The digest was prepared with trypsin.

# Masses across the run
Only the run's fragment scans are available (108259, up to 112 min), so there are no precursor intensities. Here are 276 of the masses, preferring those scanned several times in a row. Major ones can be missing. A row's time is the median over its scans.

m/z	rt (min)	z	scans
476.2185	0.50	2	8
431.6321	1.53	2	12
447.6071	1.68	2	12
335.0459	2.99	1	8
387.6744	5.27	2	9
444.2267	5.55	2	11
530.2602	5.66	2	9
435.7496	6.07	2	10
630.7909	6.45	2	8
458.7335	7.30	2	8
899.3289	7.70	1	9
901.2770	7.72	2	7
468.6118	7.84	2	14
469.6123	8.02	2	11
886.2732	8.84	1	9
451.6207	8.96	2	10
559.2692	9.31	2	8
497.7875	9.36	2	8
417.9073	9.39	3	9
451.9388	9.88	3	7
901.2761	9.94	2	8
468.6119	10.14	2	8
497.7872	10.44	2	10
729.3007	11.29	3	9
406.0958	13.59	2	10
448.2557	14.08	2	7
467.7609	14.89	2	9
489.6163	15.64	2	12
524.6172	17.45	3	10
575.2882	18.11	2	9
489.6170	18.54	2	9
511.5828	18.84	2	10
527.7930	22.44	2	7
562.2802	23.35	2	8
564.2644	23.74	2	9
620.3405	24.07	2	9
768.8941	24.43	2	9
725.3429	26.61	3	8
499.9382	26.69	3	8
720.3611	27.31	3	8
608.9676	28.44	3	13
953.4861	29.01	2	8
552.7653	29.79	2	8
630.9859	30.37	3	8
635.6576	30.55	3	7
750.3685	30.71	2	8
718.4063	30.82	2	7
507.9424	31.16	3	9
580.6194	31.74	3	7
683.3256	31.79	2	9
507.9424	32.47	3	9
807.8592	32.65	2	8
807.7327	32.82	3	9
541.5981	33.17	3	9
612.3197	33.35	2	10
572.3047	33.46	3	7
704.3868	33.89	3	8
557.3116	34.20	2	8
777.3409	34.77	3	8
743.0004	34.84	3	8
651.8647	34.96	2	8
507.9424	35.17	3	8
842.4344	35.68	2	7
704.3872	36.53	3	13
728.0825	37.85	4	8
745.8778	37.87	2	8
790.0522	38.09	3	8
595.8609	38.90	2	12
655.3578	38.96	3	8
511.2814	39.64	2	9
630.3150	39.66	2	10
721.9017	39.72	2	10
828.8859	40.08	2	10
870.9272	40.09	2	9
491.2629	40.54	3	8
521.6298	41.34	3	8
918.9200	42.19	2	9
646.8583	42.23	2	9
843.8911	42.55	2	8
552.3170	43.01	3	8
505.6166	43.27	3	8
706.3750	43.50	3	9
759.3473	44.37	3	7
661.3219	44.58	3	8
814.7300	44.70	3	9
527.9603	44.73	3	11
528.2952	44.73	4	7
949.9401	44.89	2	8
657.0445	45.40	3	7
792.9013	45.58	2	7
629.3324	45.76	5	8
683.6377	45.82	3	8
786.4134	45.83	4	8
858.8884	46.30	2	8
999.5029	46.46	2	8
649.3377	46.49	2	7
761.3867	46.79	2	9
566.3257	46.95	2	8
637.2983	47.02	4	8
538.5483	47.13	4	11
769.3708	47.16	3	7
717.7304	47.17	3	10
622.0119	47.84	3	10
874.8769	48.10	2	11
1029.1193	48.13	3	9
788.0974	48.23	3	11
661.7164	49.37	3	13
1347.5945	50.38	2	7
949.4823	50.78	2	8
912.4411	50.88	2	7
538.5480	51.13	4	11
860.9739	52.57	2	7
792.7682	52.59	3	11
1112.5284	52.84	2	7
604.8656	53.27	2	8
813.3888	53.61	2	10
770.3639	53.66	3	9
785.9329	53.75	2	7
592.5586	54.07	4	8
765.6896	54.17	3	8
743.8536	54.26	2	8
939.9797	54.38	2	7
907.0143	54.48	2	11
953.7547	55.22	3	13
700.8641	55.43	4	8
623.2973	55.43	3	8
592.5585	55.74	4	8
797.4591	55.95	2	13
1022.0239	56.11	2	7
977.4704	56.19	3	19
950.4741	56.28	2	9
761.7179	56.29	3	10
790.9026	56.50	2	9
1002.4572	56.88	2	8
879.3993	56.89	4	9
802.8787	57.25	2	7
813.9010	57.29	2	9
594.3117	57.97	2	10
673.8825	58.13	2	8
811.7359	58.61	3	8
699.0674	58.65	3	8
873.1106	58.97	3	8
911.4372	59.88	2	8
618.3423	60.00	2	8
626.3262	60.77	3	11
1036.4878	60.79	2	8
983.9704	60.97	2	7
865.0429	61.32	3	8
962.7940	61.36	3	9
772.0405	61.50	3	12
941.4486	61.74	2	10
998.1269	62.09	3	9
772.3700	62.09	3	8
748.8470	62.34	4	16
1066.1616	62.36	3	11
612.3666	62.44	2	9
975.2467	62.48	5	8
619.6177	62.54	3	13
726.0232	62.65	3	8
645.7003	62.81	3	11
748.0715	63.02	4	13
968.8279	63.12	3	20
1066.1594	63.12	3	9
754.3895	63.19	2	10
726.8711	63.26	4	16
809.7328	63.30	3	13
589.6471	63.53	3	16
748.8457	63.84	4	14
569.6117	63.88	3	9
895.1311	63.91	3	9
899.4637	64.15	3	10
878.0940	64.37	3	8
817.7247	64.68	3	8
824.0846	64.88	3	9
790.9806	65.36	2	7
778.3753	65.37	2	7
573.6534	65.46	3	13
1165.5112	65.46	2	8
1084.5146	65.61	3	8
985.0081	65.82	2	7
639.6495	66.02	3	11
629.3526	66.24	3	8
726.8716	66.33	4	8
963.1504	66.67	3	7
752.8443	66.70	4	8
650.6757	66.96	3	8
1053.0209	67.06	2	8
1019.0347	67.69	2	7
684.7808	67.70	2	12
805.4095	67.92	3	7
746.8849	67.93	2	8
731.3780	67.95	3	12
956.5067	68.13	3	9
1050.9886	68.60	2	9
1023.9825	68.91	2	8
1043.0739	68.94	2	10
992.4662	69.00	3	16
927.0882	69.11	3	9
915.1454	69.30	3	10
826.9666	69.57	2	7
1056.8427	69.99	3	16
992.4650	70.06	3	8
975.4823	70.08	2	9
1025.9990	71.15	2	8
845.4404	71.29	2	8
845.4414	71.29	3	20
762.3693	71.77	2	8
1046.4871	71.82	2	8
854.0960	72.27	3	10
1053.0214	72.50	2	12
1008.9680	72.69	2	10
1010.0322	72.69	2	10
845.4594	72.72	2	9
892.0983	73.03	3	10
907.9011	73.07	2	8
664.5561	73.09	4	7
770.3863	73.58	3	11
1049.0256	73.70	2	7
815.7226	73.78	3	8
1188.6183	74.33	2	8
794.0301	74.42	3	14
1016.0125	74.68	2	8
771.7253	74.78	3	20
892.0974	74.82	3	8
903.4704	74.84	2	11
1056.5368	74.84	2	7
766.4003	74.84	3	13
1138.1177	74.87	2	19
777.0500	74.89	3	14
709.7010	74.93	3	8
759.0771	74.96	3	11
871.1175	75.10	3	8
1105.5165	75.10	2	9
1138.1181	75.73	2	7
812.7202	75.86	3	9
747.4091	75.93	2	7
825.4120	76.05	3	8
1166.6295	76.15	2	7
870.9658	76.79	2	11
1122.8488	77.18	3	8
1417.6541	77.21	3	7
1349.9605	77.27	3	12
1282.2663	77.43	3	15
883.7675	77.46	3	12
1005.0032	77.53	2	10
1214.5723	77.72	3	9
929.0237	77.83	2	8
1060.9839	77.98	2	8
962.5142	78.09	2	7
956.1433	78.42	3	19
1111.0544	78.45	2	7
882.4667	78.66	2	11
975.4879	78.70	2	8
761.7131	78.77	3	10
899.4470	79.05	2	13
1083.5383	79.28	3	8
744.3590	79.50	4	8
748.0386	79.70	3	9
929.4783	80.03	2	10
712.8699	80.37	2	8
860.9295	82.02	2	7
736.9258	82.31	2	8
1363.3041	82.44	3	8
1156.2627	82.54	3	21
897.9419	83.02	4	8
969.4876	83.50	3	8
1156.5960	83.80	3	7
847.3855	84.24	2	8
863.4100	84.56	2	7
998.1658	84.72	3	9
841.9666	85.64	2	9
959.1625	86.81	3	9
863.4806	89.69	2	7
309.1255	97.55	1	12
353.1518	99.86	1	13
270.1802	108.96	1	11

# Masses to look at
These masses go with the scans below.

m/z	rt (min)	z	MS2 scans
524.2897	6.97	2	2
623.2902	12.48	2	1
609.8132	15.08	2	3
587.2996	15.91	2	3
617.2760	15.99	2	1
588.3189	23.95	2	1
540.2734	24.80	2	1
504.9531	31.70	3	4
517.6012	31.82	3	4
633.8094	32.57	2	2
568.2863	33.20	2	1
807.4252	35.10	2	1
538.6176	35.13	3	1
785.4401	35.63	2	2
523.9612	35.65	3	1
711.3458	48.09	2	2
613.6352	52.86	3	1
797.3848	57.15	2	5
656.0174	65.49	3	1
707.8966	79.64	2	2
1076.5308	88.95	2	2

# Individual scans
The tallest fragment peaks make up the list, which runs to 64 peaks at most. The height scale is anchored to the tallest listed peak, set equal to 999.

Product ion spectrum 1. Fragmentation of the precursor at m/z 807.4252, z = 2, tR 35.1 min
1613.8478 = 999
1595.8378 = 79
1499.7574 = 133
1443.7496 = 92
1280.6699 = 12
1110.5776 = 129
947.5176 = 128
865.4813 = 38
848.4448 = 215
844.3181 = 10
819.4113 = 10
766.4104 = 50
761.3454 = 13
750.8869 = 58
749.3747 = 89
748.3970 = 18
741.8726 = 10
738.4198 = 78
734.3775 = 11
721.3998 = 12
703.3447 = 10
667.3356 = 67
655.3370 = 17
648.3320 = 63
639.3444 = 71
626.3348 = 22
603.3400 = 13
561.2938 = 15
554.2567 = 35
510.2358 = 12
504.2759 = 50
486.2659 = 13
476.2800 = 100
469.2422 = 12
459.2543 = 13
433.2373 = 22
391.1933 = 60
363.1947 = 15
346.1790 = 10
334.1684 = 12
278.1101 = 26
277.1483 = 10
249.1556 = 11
Annotated peaks: 561.2938 y5 | 648.3320 y6 +S | 749.3747 y7 +T | 848.4448 y8 +V | 947.5176 y9 +V | 1110.5776 y10 +Y | 1280.6699 y12 +GL | 1443.7496 y13 +Y | 750.8869 y14 2+ +G | 391.1933 b4 | 504.2759 b5 +L | 667.3356 b6 +Y | 766.4104 b7 +V | 865.4813 b8 +V | 734.3775 b14 2+ | 603.3400 y11-H2O 2+ | 741.8726 y14-H2O 2+ | 486.2659 b5-H2O | 748.3970 b7-H2O | 639.3444 a6 | 738.4198 a7 | 1613.8478 prec
Potential peptides:
1) IGYGLYVVTSNDGKK	0.99

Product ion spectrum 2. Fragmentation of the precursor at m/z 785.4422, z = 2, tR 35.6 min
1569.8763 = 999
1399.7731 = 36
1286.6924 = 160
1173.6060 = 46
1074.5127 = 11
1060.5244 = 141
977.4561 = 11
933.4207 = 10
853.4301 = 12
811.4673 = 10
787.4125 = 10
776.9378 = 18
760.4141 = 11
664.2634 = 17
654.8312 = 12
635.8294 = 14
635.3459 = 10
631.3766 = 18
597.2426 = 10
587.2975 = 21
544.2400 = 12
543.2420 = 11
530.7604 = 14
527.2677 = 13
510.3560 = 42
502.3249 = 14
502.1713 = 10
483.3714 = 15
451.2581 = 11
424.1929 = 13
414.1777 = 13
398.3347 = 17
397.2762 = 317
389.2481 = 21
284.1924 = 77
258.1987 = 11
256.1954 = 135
Annotated peaks: 389.2481 y3 +NKK | 502.3249 y4 +I | 631.3766 y5 +E | 760.4141 y6 +E | 1060.5244 y9 +GNE | 530.7604 y9 2+ | 1173.6060 y10 +I | 587.2975 y10 2+ | 1286.6924 y11 +L | 1399.7731 y12 +I | 284.1924 b2 +[+57.0215]-II | 397.2762 b3 +L | 510.3560 b4 +I | 635.3459 y11-NH3 2+ | 256.1954 a2 | 776.9378 prec-NH3 2+ | 1569.8763 prec | 502.1713 int NEEE
Potential peptides:
1) [+57.0215]-IILIGNEEEINKK	0.85

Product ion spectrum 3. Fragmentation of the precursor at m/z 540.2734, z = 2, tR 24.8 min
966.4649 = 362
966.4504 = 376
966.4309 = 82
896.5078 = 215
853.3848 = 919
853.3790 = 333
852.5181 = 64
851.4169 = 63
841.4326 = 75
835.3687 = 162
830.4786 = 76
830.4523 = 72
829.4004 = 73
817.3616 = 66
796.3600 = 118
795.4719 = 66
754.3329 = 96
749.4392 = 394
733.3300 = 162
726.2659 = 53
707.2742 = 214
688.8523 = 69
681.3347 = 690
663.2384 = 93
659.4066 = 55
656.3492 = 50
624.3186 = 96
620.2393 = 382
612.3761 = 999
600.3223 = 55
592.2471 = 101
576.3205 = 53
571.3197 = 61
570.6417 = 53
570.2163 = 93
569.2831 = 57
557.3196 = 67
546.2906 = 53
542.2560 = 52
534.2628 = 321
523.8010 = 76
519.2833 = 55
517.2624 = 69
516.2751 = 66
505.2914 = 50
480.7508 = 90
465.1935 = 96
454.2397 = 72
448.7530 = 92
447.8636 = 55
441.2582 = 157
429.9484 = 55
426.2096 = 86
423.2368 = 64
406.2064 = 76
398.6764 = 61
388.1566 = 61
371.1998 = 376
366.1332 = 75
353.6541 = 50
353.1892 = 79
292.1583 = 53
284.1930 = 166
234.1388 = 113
Annotated peaks: 371.1998 y3 +HSK | 534.2628 y4 +Y | 681.3347 y5 +F | 796.3600 y6 +D | 853.3848 y7 +G | 966.4649 y8 +L | 284.1930 b3 +LLG | 546.2906 b5 +DF | 353.1892 y3-H2O | 835.3687 y7-H2O
Potential peptides:
1) LLGDFYHSK	0.99

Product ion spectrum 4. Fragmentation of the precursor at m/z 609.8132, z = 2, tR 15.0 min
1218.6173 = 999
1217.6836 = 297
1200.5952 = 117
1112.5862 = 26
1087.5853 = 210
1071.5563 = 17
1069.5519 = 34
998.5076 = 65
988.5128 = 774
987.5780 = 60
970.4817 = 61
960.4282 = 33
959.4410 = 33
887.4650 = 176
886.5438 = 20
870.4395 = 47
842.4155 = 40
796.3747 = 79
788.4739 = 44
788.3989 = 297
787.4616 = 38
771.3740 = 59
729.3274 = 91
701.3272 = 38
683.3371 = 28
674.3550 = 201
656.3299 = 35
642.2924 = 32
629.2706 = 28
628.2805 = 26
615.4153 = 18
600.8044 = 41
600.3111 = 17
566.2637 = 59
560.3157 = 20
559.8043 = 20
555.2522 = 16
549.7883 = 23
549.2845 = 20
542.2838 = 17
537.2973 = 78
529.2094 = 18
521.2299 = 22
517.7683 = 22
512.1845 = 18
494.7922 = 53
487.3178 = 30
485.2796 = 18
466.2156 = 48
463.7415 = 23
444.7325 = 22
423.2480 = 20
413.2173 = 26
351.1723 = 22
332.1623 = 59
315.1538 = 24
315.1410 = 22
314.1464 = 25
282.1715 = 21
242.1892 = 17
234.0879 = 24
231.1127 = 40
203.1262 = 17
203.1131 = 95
Annotated peaks: 537.2973 y4 | 674.3550 y5 +H | 788.3989 y6 +N | 887.4650 y7 +V | 988.5128 y8 +T | 1087.5853 y9 +V | 231.1127 b2 +MV | 332.1623 b3 +T | 796.3747 b7 | 959.4410 b8 +Y | 771.3740 y6-NH3 | 870.4395 y7-NH3 | 1069.5519 y9-H2O | 314.1464 b3-H2O | 413.2173 b4-H2O | 600.8044 prec-H2O 2+ | 1218.6173 prec | 351.1723 int VNH | 529.2094 int NHNY
Potential peptides:
1) MVTVNHNYLK	0.99

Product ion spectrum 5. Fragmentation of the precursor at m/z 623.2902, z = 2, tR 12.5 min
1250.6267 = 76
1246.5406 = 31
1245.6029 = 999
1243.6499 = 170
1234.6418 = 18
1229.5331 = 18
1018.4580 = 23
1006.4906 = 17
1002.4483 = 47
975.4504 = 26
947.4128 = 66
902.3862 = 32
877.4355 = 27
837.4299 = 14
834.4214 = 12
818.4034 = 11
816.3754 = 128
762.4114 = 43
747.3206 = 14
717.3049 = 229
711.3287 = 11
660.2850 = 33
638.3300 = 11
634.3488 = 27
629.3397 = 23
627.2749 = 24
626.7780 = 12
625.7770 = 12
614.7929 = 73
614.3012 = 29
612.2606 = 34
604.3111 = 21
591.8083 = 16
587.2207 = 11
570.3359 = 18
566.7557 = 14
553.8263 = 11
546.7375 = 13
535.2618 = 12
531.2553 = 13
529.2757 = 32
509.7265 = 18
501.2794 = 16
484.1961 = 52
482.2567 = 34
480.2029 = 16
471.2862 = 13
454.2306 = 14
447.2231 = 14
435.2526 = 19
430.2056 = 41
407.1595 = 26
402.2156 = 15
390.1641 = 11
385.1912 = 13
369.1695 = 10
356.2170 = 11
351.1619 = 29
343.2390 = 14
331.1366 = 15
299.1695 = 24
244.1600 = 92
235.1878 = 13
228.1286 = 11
Annotated peaks: 660.2850 y5 | 717.3049 y6 +G | 816.3754 y7 +V | 947.4128 y8 +M | 1018.4580 y9 +A | 509.7265 y9 2+ | 228.1286 b3 +GAV | 299.1695 b4 +A | 430.2056 b5 +M | 529.2757 b6 +V | 402.2156 a5 | 501.2794 a6
Potential peptides:
1) GAVAMVGC[+57.0215]NNPR	0.90

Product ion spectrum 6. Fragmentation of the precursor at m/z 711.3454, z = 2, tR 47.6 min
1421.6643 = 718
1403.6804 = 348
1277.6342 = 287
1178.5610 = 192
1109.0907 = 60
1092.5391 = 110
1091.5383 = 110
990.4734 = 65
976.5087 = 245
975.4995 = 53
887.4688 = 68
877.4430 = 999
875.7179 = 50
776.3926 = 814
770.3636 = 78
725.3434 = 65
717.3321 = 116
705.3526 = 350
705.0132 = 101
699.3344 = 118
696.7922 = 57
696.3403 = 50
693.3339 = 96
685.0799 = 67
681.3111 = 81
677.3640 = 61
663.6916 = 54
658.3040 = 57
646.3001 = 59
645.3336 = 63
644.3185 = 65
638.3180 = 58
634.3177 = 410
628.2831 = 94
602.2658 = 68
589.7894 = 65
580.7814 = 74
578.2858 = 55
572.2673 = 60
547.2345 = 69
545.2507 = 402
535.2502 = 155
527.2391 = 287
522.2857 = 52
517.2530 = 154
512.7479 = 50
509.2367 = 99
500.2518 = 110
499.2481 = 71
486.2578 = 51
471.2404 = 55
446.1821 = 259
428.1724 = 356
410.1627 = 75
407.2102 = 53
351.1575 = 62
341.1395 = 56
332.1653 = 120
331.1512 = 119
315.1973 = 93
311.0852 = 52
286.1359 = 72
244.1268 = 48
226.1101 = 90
Annotated peaks: 535.2502 y5 | 634.3177 y6 +V | 705.3526 y7 +A | 776.3926 y8 +A | 877.4430 y9 +T | 976.5087 y10 +V | 1091.5383 y11 +D | 1178.5610 y12 +S | 589.7894 y12 2+ | 1277.6342 y13 +V | 244.1268 b3 +GSV | 446.1821 b5 +SD | 545.2507 b6 +V | 646.3001 b7 +T | 717.3321 b8 +A | 580.7814 y12-H2O 2+ | 428.1724 b5-H2O | 527.2391 b6-H2O | 628.2831 b7-H2O | 699.3344 b8-H2O | 770.3636 b9-H2O | 1092.5391 y11 13C
Potential peptides:
1) GSVSDVTAAVEAGMK	0.99

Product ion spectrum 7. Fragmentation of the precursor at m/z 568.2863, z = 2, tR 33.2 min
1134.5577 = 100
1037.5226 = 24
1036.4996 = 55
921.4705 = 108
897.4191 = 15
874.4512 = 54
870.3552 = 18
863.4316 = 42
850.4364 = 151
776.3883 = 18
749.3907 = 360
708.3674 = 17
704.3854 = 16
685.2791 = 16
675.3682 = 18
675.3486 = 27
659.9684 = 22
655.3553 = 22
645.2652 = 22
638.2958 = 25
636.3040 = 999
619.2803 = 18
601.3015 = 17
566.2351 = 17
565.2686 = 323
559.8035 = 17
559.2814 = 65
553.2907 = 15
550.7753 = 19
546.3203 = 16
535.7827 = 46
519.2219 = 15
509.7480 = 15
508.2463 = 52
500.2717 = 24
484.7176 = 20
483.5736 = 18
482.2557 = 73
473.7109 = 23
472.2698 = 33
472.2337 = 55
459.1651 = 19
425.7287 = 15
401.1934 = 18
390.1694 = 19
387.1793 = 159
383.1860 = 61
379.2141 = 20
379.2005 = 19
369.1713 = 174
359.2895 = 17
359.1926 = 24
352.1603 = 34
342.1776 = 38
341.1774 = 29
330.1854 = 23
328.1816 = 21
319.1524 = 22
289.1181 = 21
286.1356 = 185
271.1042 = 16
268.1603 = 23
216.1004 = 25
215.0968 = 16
Annotated peaks: 379.2141 y3 +FGR | 508.2463 y4 +E | 565.2686 y5 +G | 636.3040 y6 +A | 749.3907 y7 +I | 850.4364 y8 +T | 425.7287 y8 2+ | 921.4705 y9 +A | 1036.4996 y10 +D | 286.1356 b3 +VDA | 387.1793 b4 +T | 500.2717 b5 +I | 619.2803 y6-NH3 | 509.7480 y10-H2O 2+ | 369.1713 b4-H2O | 482.2557 b5-H2O | 553.2907 b6-H2O | 359.1926 a4 | 472.2698 a5 | 559.2814 prec-H2O 2+
Potential peptides:
1) VDATIAGEFGR	0.99

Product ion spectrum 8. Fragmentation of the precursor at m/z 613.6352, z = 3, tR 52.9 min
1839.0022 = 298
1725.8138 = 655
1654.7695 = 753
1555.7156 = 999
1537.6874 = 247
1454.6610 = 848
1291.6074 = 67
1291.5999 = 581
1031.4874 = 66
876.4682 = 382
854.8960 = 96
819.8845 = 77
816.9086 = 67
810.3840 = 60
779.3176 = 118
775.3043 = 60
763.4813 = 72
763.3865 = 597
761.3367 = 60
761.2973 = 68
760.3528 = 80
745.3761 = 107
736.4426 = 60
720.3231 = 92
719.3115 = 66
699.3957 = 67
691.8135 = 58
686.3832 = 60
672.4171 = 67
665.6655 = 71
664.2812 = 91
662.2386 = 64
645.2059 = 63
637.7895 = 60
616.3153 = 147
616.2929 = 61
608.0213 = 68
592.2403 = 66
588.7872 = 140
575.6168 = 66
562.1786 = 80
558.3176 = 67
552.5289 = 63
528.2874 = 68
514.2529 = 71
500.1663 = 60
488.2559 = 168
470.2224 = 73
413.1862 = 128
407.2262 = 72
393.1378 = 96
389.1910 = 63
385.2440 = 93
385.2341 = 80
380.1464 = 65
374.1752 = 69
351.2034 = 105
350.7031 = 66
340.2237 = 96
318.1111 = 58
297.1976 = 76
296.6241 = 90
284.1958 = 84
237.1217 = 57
Annotated peaks: 351.2034 y3 +FGK | 488.2559 y4 +H | 616.3153 y5 +Q | 763.3865 y6 +F | 876.4682 y7 +I | 588.7872 y10 2+ +NGE | 1291.6074 y11 +D | 1454.6610 y12 +Y | 1555.7156 y13 +T | 1654.7695 y14 +V | 1725.8138 y15 +A | 284.1958 b3 +IAV | 385.2440 b4 +T | 637.7895 y11-NH3 2+ | 719.3115 y12-NH3 2+ | 1537.6874 y13-H2O | 854.8960 y15-NH3 2+ | 760.3528 b7-NH3 | 380.1464 int TYD | 393.1378 int YDN
Potential peptides:
1) IAVTYDNGEIFQHFGK	0.99

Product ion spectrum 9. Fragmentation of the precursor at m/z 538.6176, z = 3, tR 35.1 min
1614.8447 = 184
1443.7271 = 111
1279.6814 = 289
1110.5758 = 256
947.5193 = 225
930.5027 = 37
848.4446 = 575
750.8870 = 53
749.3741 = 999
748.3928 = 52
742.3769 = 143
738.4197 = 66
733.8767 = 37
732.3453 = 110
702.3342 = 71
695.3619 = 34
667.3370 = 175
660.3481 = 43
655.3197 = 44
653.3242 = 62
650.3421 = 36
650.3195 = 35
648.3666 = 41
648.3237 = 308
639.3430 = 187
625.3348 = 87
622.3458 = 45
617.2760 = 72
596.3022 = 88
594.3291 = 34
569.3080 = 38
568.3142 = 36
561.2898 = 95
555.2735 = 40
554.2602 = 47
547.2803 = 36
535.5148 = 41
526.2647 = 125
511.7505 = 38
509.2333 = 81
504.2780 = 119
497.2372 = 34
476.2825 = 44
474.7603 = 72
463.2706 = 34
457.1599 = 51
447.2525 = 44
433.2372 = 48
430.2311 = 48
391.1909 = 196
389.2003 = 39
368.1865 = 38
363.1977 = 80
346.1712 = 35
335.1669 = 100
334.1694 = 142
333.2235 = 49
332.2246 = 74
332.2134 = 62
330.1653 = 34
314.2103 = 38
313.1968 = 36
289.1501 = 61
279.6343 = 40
Same neutral mass as scan 1, in a different charge state and at about the same time. Shared peaks include that scan's y5, y6, y7, y8, y9, y10, y13 and y14 2+.
Annotated peaks: 332.2246 y3 +GKK | 447.2525 y4 +D | 561.2898 y5 +N | 648.3237 y6 +S | 749.3741 y7 +T | 848.4446 y8 +V | 947.5193 y9 +V | 1110.5758 y10 +Y | 1443.7271 y13 +YGL | 750.8870 y14 2+ +G | 334.1694 b3 +IGY | 391.1909 b4 +G | 504.2780 b5 +L | 667.3370 b6 +Y | 430.2311 y4-NH3 | 732.3453 y7-NH3 | 930.5027 y9-NH3 | 547.2803 y10-NH3 2+ | 742.3769 y14-NH3 2+ | 748.3928 b7-H2O | 363.1977 a4 | 476.2825 a5 | 639.3430 a6 | 497.2372 int YGLY
Potential peptides:
1) IGYGLYVVTSNDGKK	0.99

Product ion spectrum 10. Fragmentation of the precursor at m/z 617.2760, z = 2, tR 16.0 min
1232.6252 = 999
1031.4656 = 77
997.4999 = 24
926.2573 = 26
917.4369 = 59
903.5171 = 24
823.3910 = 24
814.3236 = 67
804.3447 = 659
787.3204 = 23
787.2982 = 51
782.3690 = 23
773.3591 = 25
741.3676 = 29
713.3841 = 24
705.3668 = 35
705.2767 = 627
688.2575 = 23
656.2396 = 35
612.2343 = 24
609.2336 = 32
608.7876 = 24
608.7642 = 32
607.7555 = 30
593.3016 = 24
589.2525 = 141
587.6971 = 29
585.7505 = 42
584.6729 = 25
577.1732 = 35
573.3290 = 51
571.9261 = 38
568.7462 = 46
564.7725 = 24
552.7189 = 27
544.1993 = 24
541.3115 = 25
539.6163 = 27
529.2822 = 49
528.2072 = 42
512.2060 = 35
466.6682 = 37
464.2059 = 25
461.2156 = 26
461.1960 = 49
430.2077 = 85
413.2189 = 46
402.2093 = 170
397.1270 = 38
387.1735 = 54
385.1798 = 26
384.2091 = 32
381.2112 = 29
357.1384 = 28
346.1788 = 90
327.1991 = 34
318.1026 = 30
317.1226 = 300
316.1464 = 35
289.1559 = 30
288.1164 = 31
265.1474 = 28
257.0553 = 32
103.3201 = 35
Annotated peaks: 346.1788 y3 +GNR | 461.2156 y4 +D | 705.2767 y6 +DE | 804.3447 y7 +V | 917.4369 y8 +I | 1031.4656 y9 +N | 317.1226 b3 +AMN | 430.2077 b4 +I | 529.2822 b5 +V | 773.3591 b7 +DE | 688.2575 y6-NH3 | 787.3204 y7-NH3 | 608.7642 prec-NH3 2+ | 327.1991 int NIV
Potential peptides:
1) AMNIVDEDGNR	0.99

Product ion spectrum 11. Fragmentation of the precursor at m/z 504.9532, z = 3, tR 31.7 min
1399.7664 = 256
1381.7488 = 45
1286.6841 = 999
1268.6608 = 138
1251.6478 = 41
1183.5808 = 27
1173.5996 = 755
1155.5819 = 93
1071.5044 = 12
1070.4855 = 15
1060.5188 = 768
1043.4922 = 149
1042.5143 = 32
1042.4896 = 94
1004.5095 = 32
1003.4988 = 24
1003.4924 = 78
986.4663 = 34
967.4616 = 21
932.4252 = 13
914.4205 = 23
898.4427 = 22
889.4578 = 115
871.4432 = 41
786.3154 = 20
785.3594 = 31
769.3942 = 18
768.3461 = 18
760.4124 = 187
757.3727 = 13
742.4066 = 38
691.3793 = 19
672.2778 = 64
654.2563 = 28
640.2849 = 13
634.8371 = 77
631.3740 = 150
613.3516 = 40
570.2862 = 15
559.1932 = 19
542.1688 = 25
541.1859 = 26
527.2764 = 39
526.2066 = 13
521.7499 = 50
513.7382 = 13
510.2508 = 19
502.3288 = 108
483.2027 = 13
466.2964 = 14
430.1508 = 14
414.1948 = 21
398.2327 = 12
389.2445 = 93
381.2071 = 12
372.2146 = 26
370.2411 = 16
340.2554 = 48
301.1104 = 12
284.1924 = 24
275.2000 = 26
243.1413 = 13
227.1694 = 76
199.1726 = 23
Against scan 2, this peptide measures about 57.03 Da lighter. The peaks in common include that scan's y3, y4, y5, y6, y9, y10, y11 and y12.
Annotated peaks: 275.2000 y2 +KK | 389.2445 y3 +N | 502.3288 y4 +I | 631.3740 y5 +E | 760.4124 y6 +E | 889.4578 y7 +E | 1003.4988 y8 +N | 1060.5188 y9 +G | 1173.5996 y10 +I | 1286.6841 y11 +L | 1399.7664 y12 +I | 227.1694 b2 +II | 340.2554 b3 +L | 372.2146 y3-NH3 | 613.3516 y5-H2O | 742.4066 y6-H2O | 871.4432 y7-H2O | 986.4663 y8-NH3 | 1042.5143 y9-H2O | 1043.4922 y9-NH3 | 521.7499 y9-H2O 2+ | 1155.5819 y10-H2O | 1268.6608 y11-H2O | 634.8371 y11-H2O 2+ | 1381.7488 y12-H2O | 691.3793 y12-H2O 2+ | 243.1413 int NK | 284.1924 int LIG | 301.1104 int GNE | 414.1948 int IGNE | 430.1508 int GNEE
Potential peptides:
1) IILIGNEEEINKK	0.99

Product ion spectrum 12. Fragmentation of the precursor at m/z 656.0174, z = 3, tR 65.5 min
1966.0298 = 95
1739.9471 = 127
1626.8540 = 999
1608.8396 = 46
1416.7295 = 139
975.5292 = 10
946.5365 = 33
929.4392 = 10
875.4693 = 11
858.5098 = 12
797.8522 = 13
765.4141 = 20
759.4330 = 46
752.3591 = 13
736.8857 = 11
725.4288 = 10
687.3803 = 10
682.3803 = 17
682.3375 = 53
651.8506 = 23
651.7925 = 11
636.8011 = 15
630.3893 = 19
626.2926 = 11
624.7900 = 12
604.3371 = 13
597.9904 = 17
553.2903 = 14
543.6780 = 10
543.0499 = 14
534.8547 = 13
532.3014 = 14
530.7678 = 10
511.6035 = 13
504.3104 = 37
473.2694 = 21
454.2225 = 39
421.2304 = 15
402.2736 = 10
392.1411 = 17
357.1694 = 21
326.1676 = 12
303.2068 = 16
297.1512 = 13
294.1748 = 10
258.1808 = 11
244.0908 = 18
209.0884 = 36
Annotated peaks: 630.3893 y5 | 759.4330 y6 +E | 858.5098 y7 +V | 473.2694 y8 2+ +S | 1416.7295 y12 | 765.4141 y13 2+ +I | 1626.8540 y14 +P | 1739.9471 y15 +I | 1608.8396 y14-H2O | 209.0884 b2-H2O | 1966.0298 prec | 244.0908 int DQ | 326.1676 int PID | 682.3375 int PIDQVE
Potential peptides:
1) EPIPIDQVESVEDIVKR	0.99

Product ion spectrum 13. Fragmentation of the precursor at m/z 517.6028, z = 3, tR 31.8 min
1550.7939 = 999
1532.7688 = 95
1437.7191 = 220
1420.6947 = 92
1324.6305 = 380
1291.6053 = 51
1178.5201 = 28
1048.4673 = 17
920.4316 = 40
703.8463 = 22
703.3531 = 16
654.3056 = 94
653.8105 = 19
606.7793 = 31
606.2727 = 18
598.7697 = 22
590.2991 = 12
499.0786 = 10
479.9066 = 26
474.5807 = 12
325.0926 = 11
Annotated peaks: nothing assigned
Potential peptides: no peptide assigned

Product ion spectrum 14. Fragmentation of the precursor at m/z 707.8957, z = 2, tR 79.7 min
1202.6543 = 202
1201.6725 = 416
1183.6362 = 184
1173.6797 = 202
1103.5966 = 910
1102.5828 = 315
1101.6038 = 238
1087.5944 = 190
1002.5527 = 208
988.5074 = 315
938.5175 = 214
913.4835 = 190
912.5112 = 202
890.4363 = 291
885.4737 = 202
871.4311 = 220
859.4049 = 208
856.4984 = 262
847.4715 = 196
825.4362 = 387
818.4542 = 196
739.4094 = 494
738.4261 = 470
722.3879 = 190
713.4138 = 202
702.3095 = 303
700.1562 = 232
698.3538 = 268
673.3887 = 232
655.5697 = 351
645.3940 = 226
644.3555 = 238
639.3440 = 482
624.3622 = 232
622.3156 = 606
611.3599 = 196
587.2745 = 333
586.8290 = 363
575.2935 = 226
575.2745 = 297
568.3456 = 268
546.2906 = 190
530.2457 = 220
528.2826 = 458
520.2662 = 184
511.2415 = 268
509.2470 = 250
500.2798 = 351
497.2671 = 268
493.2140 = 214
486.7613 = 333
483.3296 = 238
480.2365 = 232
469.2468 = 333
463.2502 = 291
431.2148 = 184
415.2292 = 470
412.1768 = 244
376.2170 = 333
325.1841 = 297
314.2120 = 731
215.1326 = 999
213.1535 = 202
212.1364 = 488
Annotated peaks: 314.2120 y3 +VPV | 1202.6543 y12 | 376.2170 b3 +LVY | 463.2502 b4 +S | 673.3887 b6 +PL | 988.5074 b10 | 1101.6038 b11 +L | 913.4835 b9-H2O | 1183.6362 b12-NH3 | 645.3940 a6
Potential peptides:
1) LVYSPLNGSGLVPV	0.70

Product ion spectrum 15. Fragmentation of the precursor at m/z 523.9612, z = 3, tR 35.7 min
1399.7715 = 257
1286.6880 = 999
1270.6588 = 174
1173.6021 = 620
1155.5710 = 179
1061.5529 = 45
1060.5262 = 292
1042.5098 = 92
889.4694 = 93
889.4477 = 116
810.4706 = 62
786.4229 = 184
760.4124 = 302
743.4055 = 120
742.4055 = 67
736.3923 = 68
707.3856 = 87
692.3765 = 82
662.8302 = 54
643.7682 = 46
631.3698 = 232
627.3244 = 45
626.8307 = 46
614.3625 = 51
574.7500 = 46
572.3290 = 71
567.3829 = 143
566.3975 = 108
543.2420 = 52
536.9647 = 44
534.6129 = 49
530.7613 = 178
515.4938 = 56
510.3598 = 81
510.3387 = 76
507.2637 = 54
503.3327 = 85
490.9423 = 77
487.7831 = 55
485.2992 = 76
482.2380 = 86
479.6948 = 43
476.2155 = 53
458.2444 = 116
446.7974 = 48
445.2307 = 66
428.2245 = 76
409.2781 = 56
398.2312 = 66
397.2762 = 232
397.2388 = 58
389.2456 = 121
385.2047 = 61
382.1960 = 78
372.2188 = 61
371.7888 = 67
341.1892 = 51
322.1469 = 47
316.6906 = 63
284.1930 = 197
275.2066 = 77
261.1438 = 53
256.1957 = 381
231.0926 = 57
The same neutral mass as scan 2, in a different charge state and at about the same time. The peaks in common include scan 2's y3, y5, y6, y9, y9 2+, y10, y11 and y12.
Annotated peaks: 275.2066 y2 +KK | 389.2456 y3 +N | 631.3698 y5 +EI | 760.4124 y6 +E | 889.4694 y7 +E | 445.2307 y7 2+ | 1060.5262 y9 +GN | 530.7613 y9 2+ | 1173.6021 y10 +I | 1286.6880 y11 +L | 1399.7715 y12 +I | 284.1930 b2 +[+57.0215]-II | 397.2762 b3 +L | 510.3598 b4 +I | 567.3829 b5 +G | 810.4706 b7 +NE | 372.2188 y3-NH3 | 485.2992 y4-NH3 | 742.4055 y6-H2O | 1042.5098 y9-H2O | 1155.5710 y10-H2O | 256.1957 a2
Potential peptides:
1) [+57.0215]-IILIGNEEEINKK	0.85

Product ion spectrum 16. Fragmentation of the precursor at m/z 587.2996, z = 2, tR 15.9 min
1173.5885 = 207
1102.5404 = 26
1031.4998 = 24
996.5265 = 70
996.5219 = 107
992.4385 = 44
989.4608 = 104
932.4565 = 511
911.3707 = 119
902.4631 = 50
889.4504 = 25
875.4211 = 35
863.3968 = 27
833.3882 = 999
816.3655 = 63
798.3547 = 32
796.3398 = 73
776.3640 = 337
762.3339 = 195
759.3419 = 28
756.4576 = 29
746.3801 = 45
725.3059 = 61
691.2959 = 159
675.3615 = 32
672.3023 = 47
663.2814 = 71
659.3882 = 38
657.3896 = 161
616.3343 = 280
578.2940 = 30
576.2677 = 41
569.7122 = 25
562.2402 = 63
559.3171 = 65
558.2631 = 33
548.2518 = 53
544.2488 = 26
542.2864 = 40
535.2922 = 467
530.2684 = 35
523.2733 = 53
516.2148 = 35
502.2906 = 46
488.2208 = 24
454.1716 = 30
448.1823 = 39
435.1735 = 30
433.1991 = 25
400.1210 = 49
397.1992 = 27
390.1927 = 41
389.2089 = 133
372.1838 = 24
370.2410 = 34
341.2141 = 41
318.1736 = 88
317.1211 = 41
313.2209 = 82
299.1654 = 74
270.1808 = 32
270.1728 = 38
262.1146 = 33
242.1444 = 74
Annotated peaks: 318.1736 y3 +NGK | 389.2089 y4 +A | 502.2906 y5 +I | 559.3171 y6 +G | 616.3343 y7 +G | 776.3640 y8 +C[+57.0215] | 833.3882 y9 +G | 932.4565 y10 +V | 523.2733 y11 2+ +I | 1102.5404 y12 +G | 242.1444 b3 +AGI | 341.2141 b4 +V | 558.2631 b6 +GC[+57.0215] | 672.3023 b8 +GG | 372.1838 y4-NH3 | 542.2864 y6-NH3 | 759.3419 y8-NH3 | 816.3655 y9-NH3 | 313.2209 a4 | 530.2684 a6 | 578.2940 prec-H2O 2+ | 1173.5885 prec | 299.1654 int IAN
Potential peptides:
1) AGIVGC[+57.0215]GGIANGK	0.99

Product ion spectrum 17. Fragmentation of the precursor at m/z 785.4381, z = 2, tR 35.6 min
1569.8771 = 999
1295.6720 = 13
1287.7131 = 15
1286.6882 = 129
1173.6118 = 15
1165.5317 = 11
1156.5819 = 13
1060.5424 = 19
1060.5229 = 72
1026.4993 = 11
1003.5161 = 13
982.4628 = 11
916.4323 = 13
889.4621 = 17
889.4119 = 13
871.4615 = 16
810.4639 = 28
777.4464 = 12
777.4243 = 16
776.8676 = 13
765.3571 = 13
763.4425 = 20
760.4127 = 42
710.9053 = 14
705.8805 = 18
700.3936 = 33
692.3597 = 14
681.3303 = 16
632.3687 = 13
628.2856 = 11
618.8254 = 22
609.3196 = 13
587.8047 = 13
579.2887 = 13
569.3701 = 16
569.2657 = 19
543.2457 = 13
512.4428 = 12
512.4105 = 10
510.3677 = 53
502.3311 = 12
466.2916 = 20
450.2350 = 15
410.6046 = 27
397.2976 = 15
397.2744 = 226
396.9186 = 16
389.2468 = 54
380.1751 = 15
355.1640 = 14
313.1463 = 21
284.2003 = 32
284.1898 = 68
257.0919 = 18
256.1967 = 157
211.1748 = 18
Same neutral mass as scan 15, in a different charge state and at about the same time. Shared peaks include scan 15's b4, b7, y3, y6, y7, y9, y10 and y11.
Annotated peaks: 389.2468 y3 +NKK | 502.3311 y4 +I | 760.4127 y6 +EE | 889.4621 y7 +E | 1003.5161 y8 +N | 1060.5229 y9 +G | 1173.6118 y10 +I | 1286.6882 y11 +L | 700.3936 y12 2+ +I | 284.2003 b2 +[+57.0215]-II | 397.2744 b3 +L | 510.3677 b4 +I | 810.4639 b7 +GNE | 1295.6720 b11 | 871.4615 y7-H2O | 1156.5819 y10-NH3 | 1569.8771 prec
Potential peptides:
1) [+57.0215]-IILIGNEEEINKK	0.90

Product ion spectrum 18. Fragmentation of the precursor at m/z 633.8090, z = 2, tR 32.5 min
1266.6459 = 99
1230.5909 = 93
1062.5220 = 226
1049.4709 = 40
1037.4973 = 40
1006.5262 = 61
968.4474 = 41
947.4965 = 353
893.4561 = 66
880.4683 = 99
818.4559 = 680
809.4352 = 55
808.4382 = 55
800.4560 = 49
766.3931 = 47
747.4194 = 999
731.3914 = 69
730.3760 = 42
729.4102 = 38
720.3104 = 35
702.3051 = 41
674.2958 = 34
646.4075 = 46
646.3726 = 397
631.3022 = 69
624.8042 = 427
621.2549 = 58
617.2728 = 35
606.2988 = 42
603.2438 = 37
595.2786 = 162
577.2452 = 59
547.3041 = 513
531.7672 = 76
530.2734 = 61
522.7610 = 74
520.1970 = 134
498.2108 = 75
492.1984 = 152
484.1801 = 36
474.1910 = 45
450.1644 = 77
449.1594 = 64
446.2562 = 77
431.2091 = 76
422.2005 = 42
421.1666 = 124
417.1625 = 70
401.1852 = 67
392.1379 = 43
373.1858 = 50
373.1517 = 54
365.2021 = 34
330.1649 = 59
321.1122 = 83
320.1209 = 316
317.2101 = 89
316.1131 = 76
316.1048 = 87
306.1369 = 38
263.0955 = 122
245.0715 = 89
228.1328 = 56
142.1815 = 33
Annotated peaks: 446.2562 y4 | 547.3041 y5 +T | 646.3726 y6 +V | 747.4194 y7 +T | 818.4559 y8 +A | 947.4965 y9 +E | 1062.5220 y10 +D | 531.7672 y10 2+ | 320.1209 b3 +GFD | 449.1594 b4 +E | 520.1970 b5 +A | 720.3104 b7 +TV | 1049.4709 b10 +TEV | 530.2734 y5-NH3 | 729.4102 y7-H2O | 522.7610 y10-H2O 2+ | 702.3051 b7-H2O | 421.1666 a4 | 624.8042 prec-H2O 2+ | 316.1131 int DEA | 330.1649 int VTE | 431.2091 int TVTE
Potential peptides:
1) GFDEATVTEVAK	0.99

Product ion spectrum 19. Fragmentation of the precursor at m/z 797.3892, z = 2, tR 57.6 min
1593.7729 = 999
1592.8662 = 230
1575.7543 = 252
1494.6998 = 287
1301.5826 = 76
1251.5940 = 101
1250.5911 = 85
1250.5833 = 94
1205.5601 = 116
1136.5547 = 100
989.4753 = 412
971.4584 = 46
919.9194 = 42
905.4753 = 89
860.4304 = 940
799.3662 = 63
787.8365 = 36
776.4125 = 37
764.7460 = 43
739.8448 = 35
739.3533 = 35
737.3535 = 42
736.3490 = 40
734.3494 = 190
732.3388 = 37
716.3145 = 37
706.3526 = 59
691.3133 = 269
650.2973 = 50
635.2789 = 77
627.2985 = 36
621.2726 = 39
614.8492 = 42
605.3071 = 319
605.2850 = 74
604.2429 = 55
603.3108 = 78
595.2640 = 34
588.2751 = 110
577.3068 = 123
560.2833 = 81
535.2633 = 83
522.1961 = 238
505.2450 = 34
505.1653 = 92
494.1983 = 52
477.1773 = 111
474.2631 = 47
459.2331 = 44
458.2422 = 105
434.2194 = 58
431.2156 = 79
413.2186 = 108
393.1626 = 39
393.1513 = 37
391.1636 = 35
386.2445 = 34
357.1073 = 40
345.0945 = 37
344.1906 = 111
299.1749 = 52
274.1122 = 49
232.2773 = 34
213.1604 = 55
Annotated peaks: 434.2194 y4 | 535.2633 y5 +T | 650.2973 y6 +D | 860.4304 y8 +PL | 989.4753 y9 +E | 1136.5547 y10 +F | 1250.5911 y11 +N | 691.3133 y12 2+ +M | 1494.6998 y13 +L | 213.1604 b2 +VL | 458.2422 b4 +MN | 605.3071 b5 +F | 734.3494 b6 +E | 971.4584 y9-H2O | 739.3533 y13-NH3 2+ | 588.2751 b5-NH3 | 706.3526 a6 | 1593.7729 prec | 522.1961 int MNFE | 1251.5940 y11 13C
Potential peptides:
1) VLMNFEPLDTTEGK	0.99

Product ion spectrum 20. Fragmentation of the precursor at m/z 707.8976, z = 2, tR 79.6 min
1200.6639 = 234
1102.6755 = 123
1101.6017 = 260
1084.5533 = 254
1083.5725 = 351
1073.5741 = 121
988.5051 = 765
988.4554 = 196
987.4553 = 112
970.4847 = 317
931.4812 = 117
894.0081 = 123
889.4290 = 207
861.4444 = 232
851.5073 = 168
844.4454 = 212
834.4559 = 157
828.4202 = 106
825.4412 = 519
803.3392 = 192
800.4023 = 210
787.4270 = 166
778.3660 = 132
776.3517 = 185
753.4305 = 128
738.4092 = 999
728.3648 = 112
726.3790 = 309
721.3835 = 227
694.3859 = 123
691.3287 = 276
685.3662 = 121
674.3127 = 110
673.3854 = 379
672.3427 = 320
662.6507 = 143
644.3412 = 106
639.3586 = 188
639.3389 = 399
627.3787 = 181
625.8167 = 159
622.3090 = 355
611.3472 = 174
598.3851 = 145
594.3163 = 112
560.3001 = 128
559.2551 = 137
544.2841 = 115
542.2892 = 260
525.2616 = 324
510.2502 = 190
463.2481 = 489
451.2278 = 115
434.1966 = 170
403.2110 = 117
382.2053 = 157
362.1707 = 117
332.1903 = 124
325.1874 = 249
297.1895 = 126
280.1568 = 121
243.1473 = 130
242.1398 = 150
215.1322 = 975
Annotated peaks: 463.2481 b4 | 560.3001 b5 +P | 673.3854 b6 +L | 787.4270 b7 +N | 844.4454 b8 +G | 931.4812 b9 +S | 988.5051 b10 +G | 1101.6017 b11 +L | 1200.6639 b12 +V | 542.2892 b5-H2O | 970.4847 b10-H2O | 1083.5725 b11-H2O | 1084.5533 b11-NH3 | 382.2053 int PLNG
Potential peptides:
1) LVYSPLNGSGLVPV	0.99

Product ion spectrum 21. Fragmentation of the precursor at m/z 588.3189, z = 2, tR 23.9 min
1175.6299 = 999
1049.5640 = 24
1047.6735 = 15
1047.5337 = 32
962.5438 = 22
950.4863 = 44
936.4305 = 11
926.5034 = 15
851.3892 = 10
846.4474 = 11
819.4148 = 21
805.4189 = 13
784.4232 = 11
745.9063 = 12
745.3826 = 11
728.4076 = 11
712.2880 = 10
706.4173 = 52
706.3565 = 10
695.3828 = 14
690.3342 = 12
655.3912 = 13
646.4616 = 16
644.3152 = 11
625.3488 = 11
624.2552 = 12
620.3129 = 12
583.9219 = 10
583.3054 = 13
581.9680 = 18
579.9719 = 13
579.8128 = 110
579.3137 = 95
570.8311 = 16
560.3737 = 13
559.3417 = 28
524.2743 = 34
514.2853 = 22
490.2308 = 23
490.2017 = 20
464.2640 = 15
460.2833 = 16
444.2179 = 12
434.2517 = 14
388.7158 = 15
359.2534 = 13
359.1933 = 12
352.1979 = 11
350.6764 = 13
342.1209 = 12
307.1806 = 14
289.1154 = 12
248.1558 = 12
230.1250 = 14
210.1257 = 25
Annotated peaks: 460.2833 y4 | 706.4173 y6 +FV | 950.4863 y8 +ED | 1047.5337 y9 +P | 524.2743 y9 2+ | 579.3137 prec-H2O 2+ | 1175.6299 prec | 579.8128 prec-H2O 2+ 13C
Potential peptides:
1) KPEDFVTIAR	0.90

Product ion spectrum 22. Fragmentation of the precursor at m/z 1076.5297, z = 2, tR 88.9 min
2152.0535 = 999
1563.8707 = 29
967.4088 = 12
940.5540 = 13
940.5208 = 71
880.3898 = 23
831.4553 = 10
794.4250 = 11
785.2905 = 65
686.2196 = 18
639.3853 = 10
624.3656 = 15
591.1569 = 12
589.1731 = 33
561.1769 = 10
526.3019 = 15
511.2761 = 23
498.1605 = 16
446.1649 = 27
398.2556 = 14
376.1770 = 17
Annotated peaks: 526.3019 y4 | 639.3853 y5 +I | 940.5208 y8 +PGF | 1563.8707 y14 | 589.1731 b5 | 686.2196 b6 +P | 785.2905 b7 +V | 967.4088 b9-H2O | 561.1769 a5 | 2152.0535 prec
Potential peptides:
1) C[+39.9949]VEGC[+57.0215]PVSINIPGFIEHIK	0.35

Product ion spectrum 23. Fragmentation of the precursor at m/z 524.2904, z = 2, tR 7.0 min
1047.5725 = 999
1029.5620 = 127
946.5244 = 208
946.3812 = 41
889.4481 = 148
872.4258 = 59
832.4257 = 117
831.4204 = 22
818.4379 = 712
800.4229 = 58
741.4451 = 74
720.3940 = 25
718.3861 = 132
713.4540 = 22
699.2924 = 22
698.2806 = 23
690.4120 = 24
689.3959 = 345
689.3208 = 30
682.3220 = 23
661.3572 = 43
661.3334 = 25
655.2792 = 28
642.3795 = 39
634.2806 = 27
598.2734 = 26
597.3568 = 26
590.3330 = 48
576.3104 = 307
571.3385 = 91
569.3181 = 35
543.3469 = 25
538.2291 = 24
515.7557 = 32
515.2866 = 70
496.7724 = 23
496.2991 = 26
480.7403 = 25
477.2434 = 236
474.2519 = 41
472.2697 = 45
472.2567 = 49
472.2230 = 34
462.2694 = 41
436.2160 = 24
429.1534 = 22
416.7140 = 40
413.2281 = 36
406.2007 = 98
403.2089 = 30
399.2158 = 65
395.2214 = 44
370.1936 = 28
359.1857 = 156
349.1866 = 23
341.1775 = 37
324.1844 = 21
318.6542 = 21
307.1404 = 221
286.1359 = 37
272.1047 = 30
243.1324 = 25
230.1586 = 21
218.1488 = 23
Annotated peaks: 689.3959 y6 | 818.4379 y7 +E | 946.5244 y8 +K | 359.1857 b3 +TKE | 800.4229 b7 | 341.1775 b3-H2O | 515.2866 prec-H2O 2+ | 1047.5725 prec
Potential peptides:
1) TKEDAVRTK	0.40
Another precursor seems to contribute: SAGNGAQLMAK, charge 2, m/z 524.26; its peaks: 218.1488 y2 | 349.1866 y3 | 462.2694 y4 | 590.3330 y5 | 718.3861 y7 | 832.4257 y8 | 889.4481 y9

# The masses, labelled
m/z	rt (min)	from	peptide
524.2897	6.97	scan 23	TKEDAVRTK (only a guess)
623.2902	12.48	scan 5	GAVAMVGC[+57.0215]NNPR
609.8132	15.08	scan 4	MVTVNHNYLK
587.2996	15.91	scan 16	AGIVGC[+57.0215]GGIANGK
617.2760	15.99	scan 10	AMNIVDEDGNR
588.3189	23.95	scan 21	KPEDFVTIAR
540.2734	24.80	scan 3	LLGDFYHSK
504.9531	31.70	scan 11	IILIGNEEEINKK
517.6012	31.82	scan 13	not assigned
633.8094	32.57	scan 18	GFDEATVTEVAK
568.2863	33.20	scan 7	VDATIAGEFGR
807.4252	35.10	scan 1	IGYGLYVVTSNDGKK
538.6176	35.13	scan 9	IGYGLYVVTSNDGKK
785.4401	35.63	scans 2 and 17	[+57.0215]-IILIGNEEEINKK
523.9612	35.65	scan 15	[+57.0215]-IILIGNEEEINKK
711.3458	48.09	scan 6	GSVSDVTAAVEAGMK
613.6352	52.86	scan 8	IAVTYDNGEIFQHFGK
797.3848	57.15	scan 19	VLMNFEPLDTTEGK
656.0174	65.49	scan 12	EPIPIDQVESVEDIVKR
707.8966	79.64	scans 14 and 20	LVYSPLNGSGLVPV
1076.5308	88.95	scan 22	C[+39.9949]VEGC[+57.0215]PVSINIPGFIEHIK (only a guess)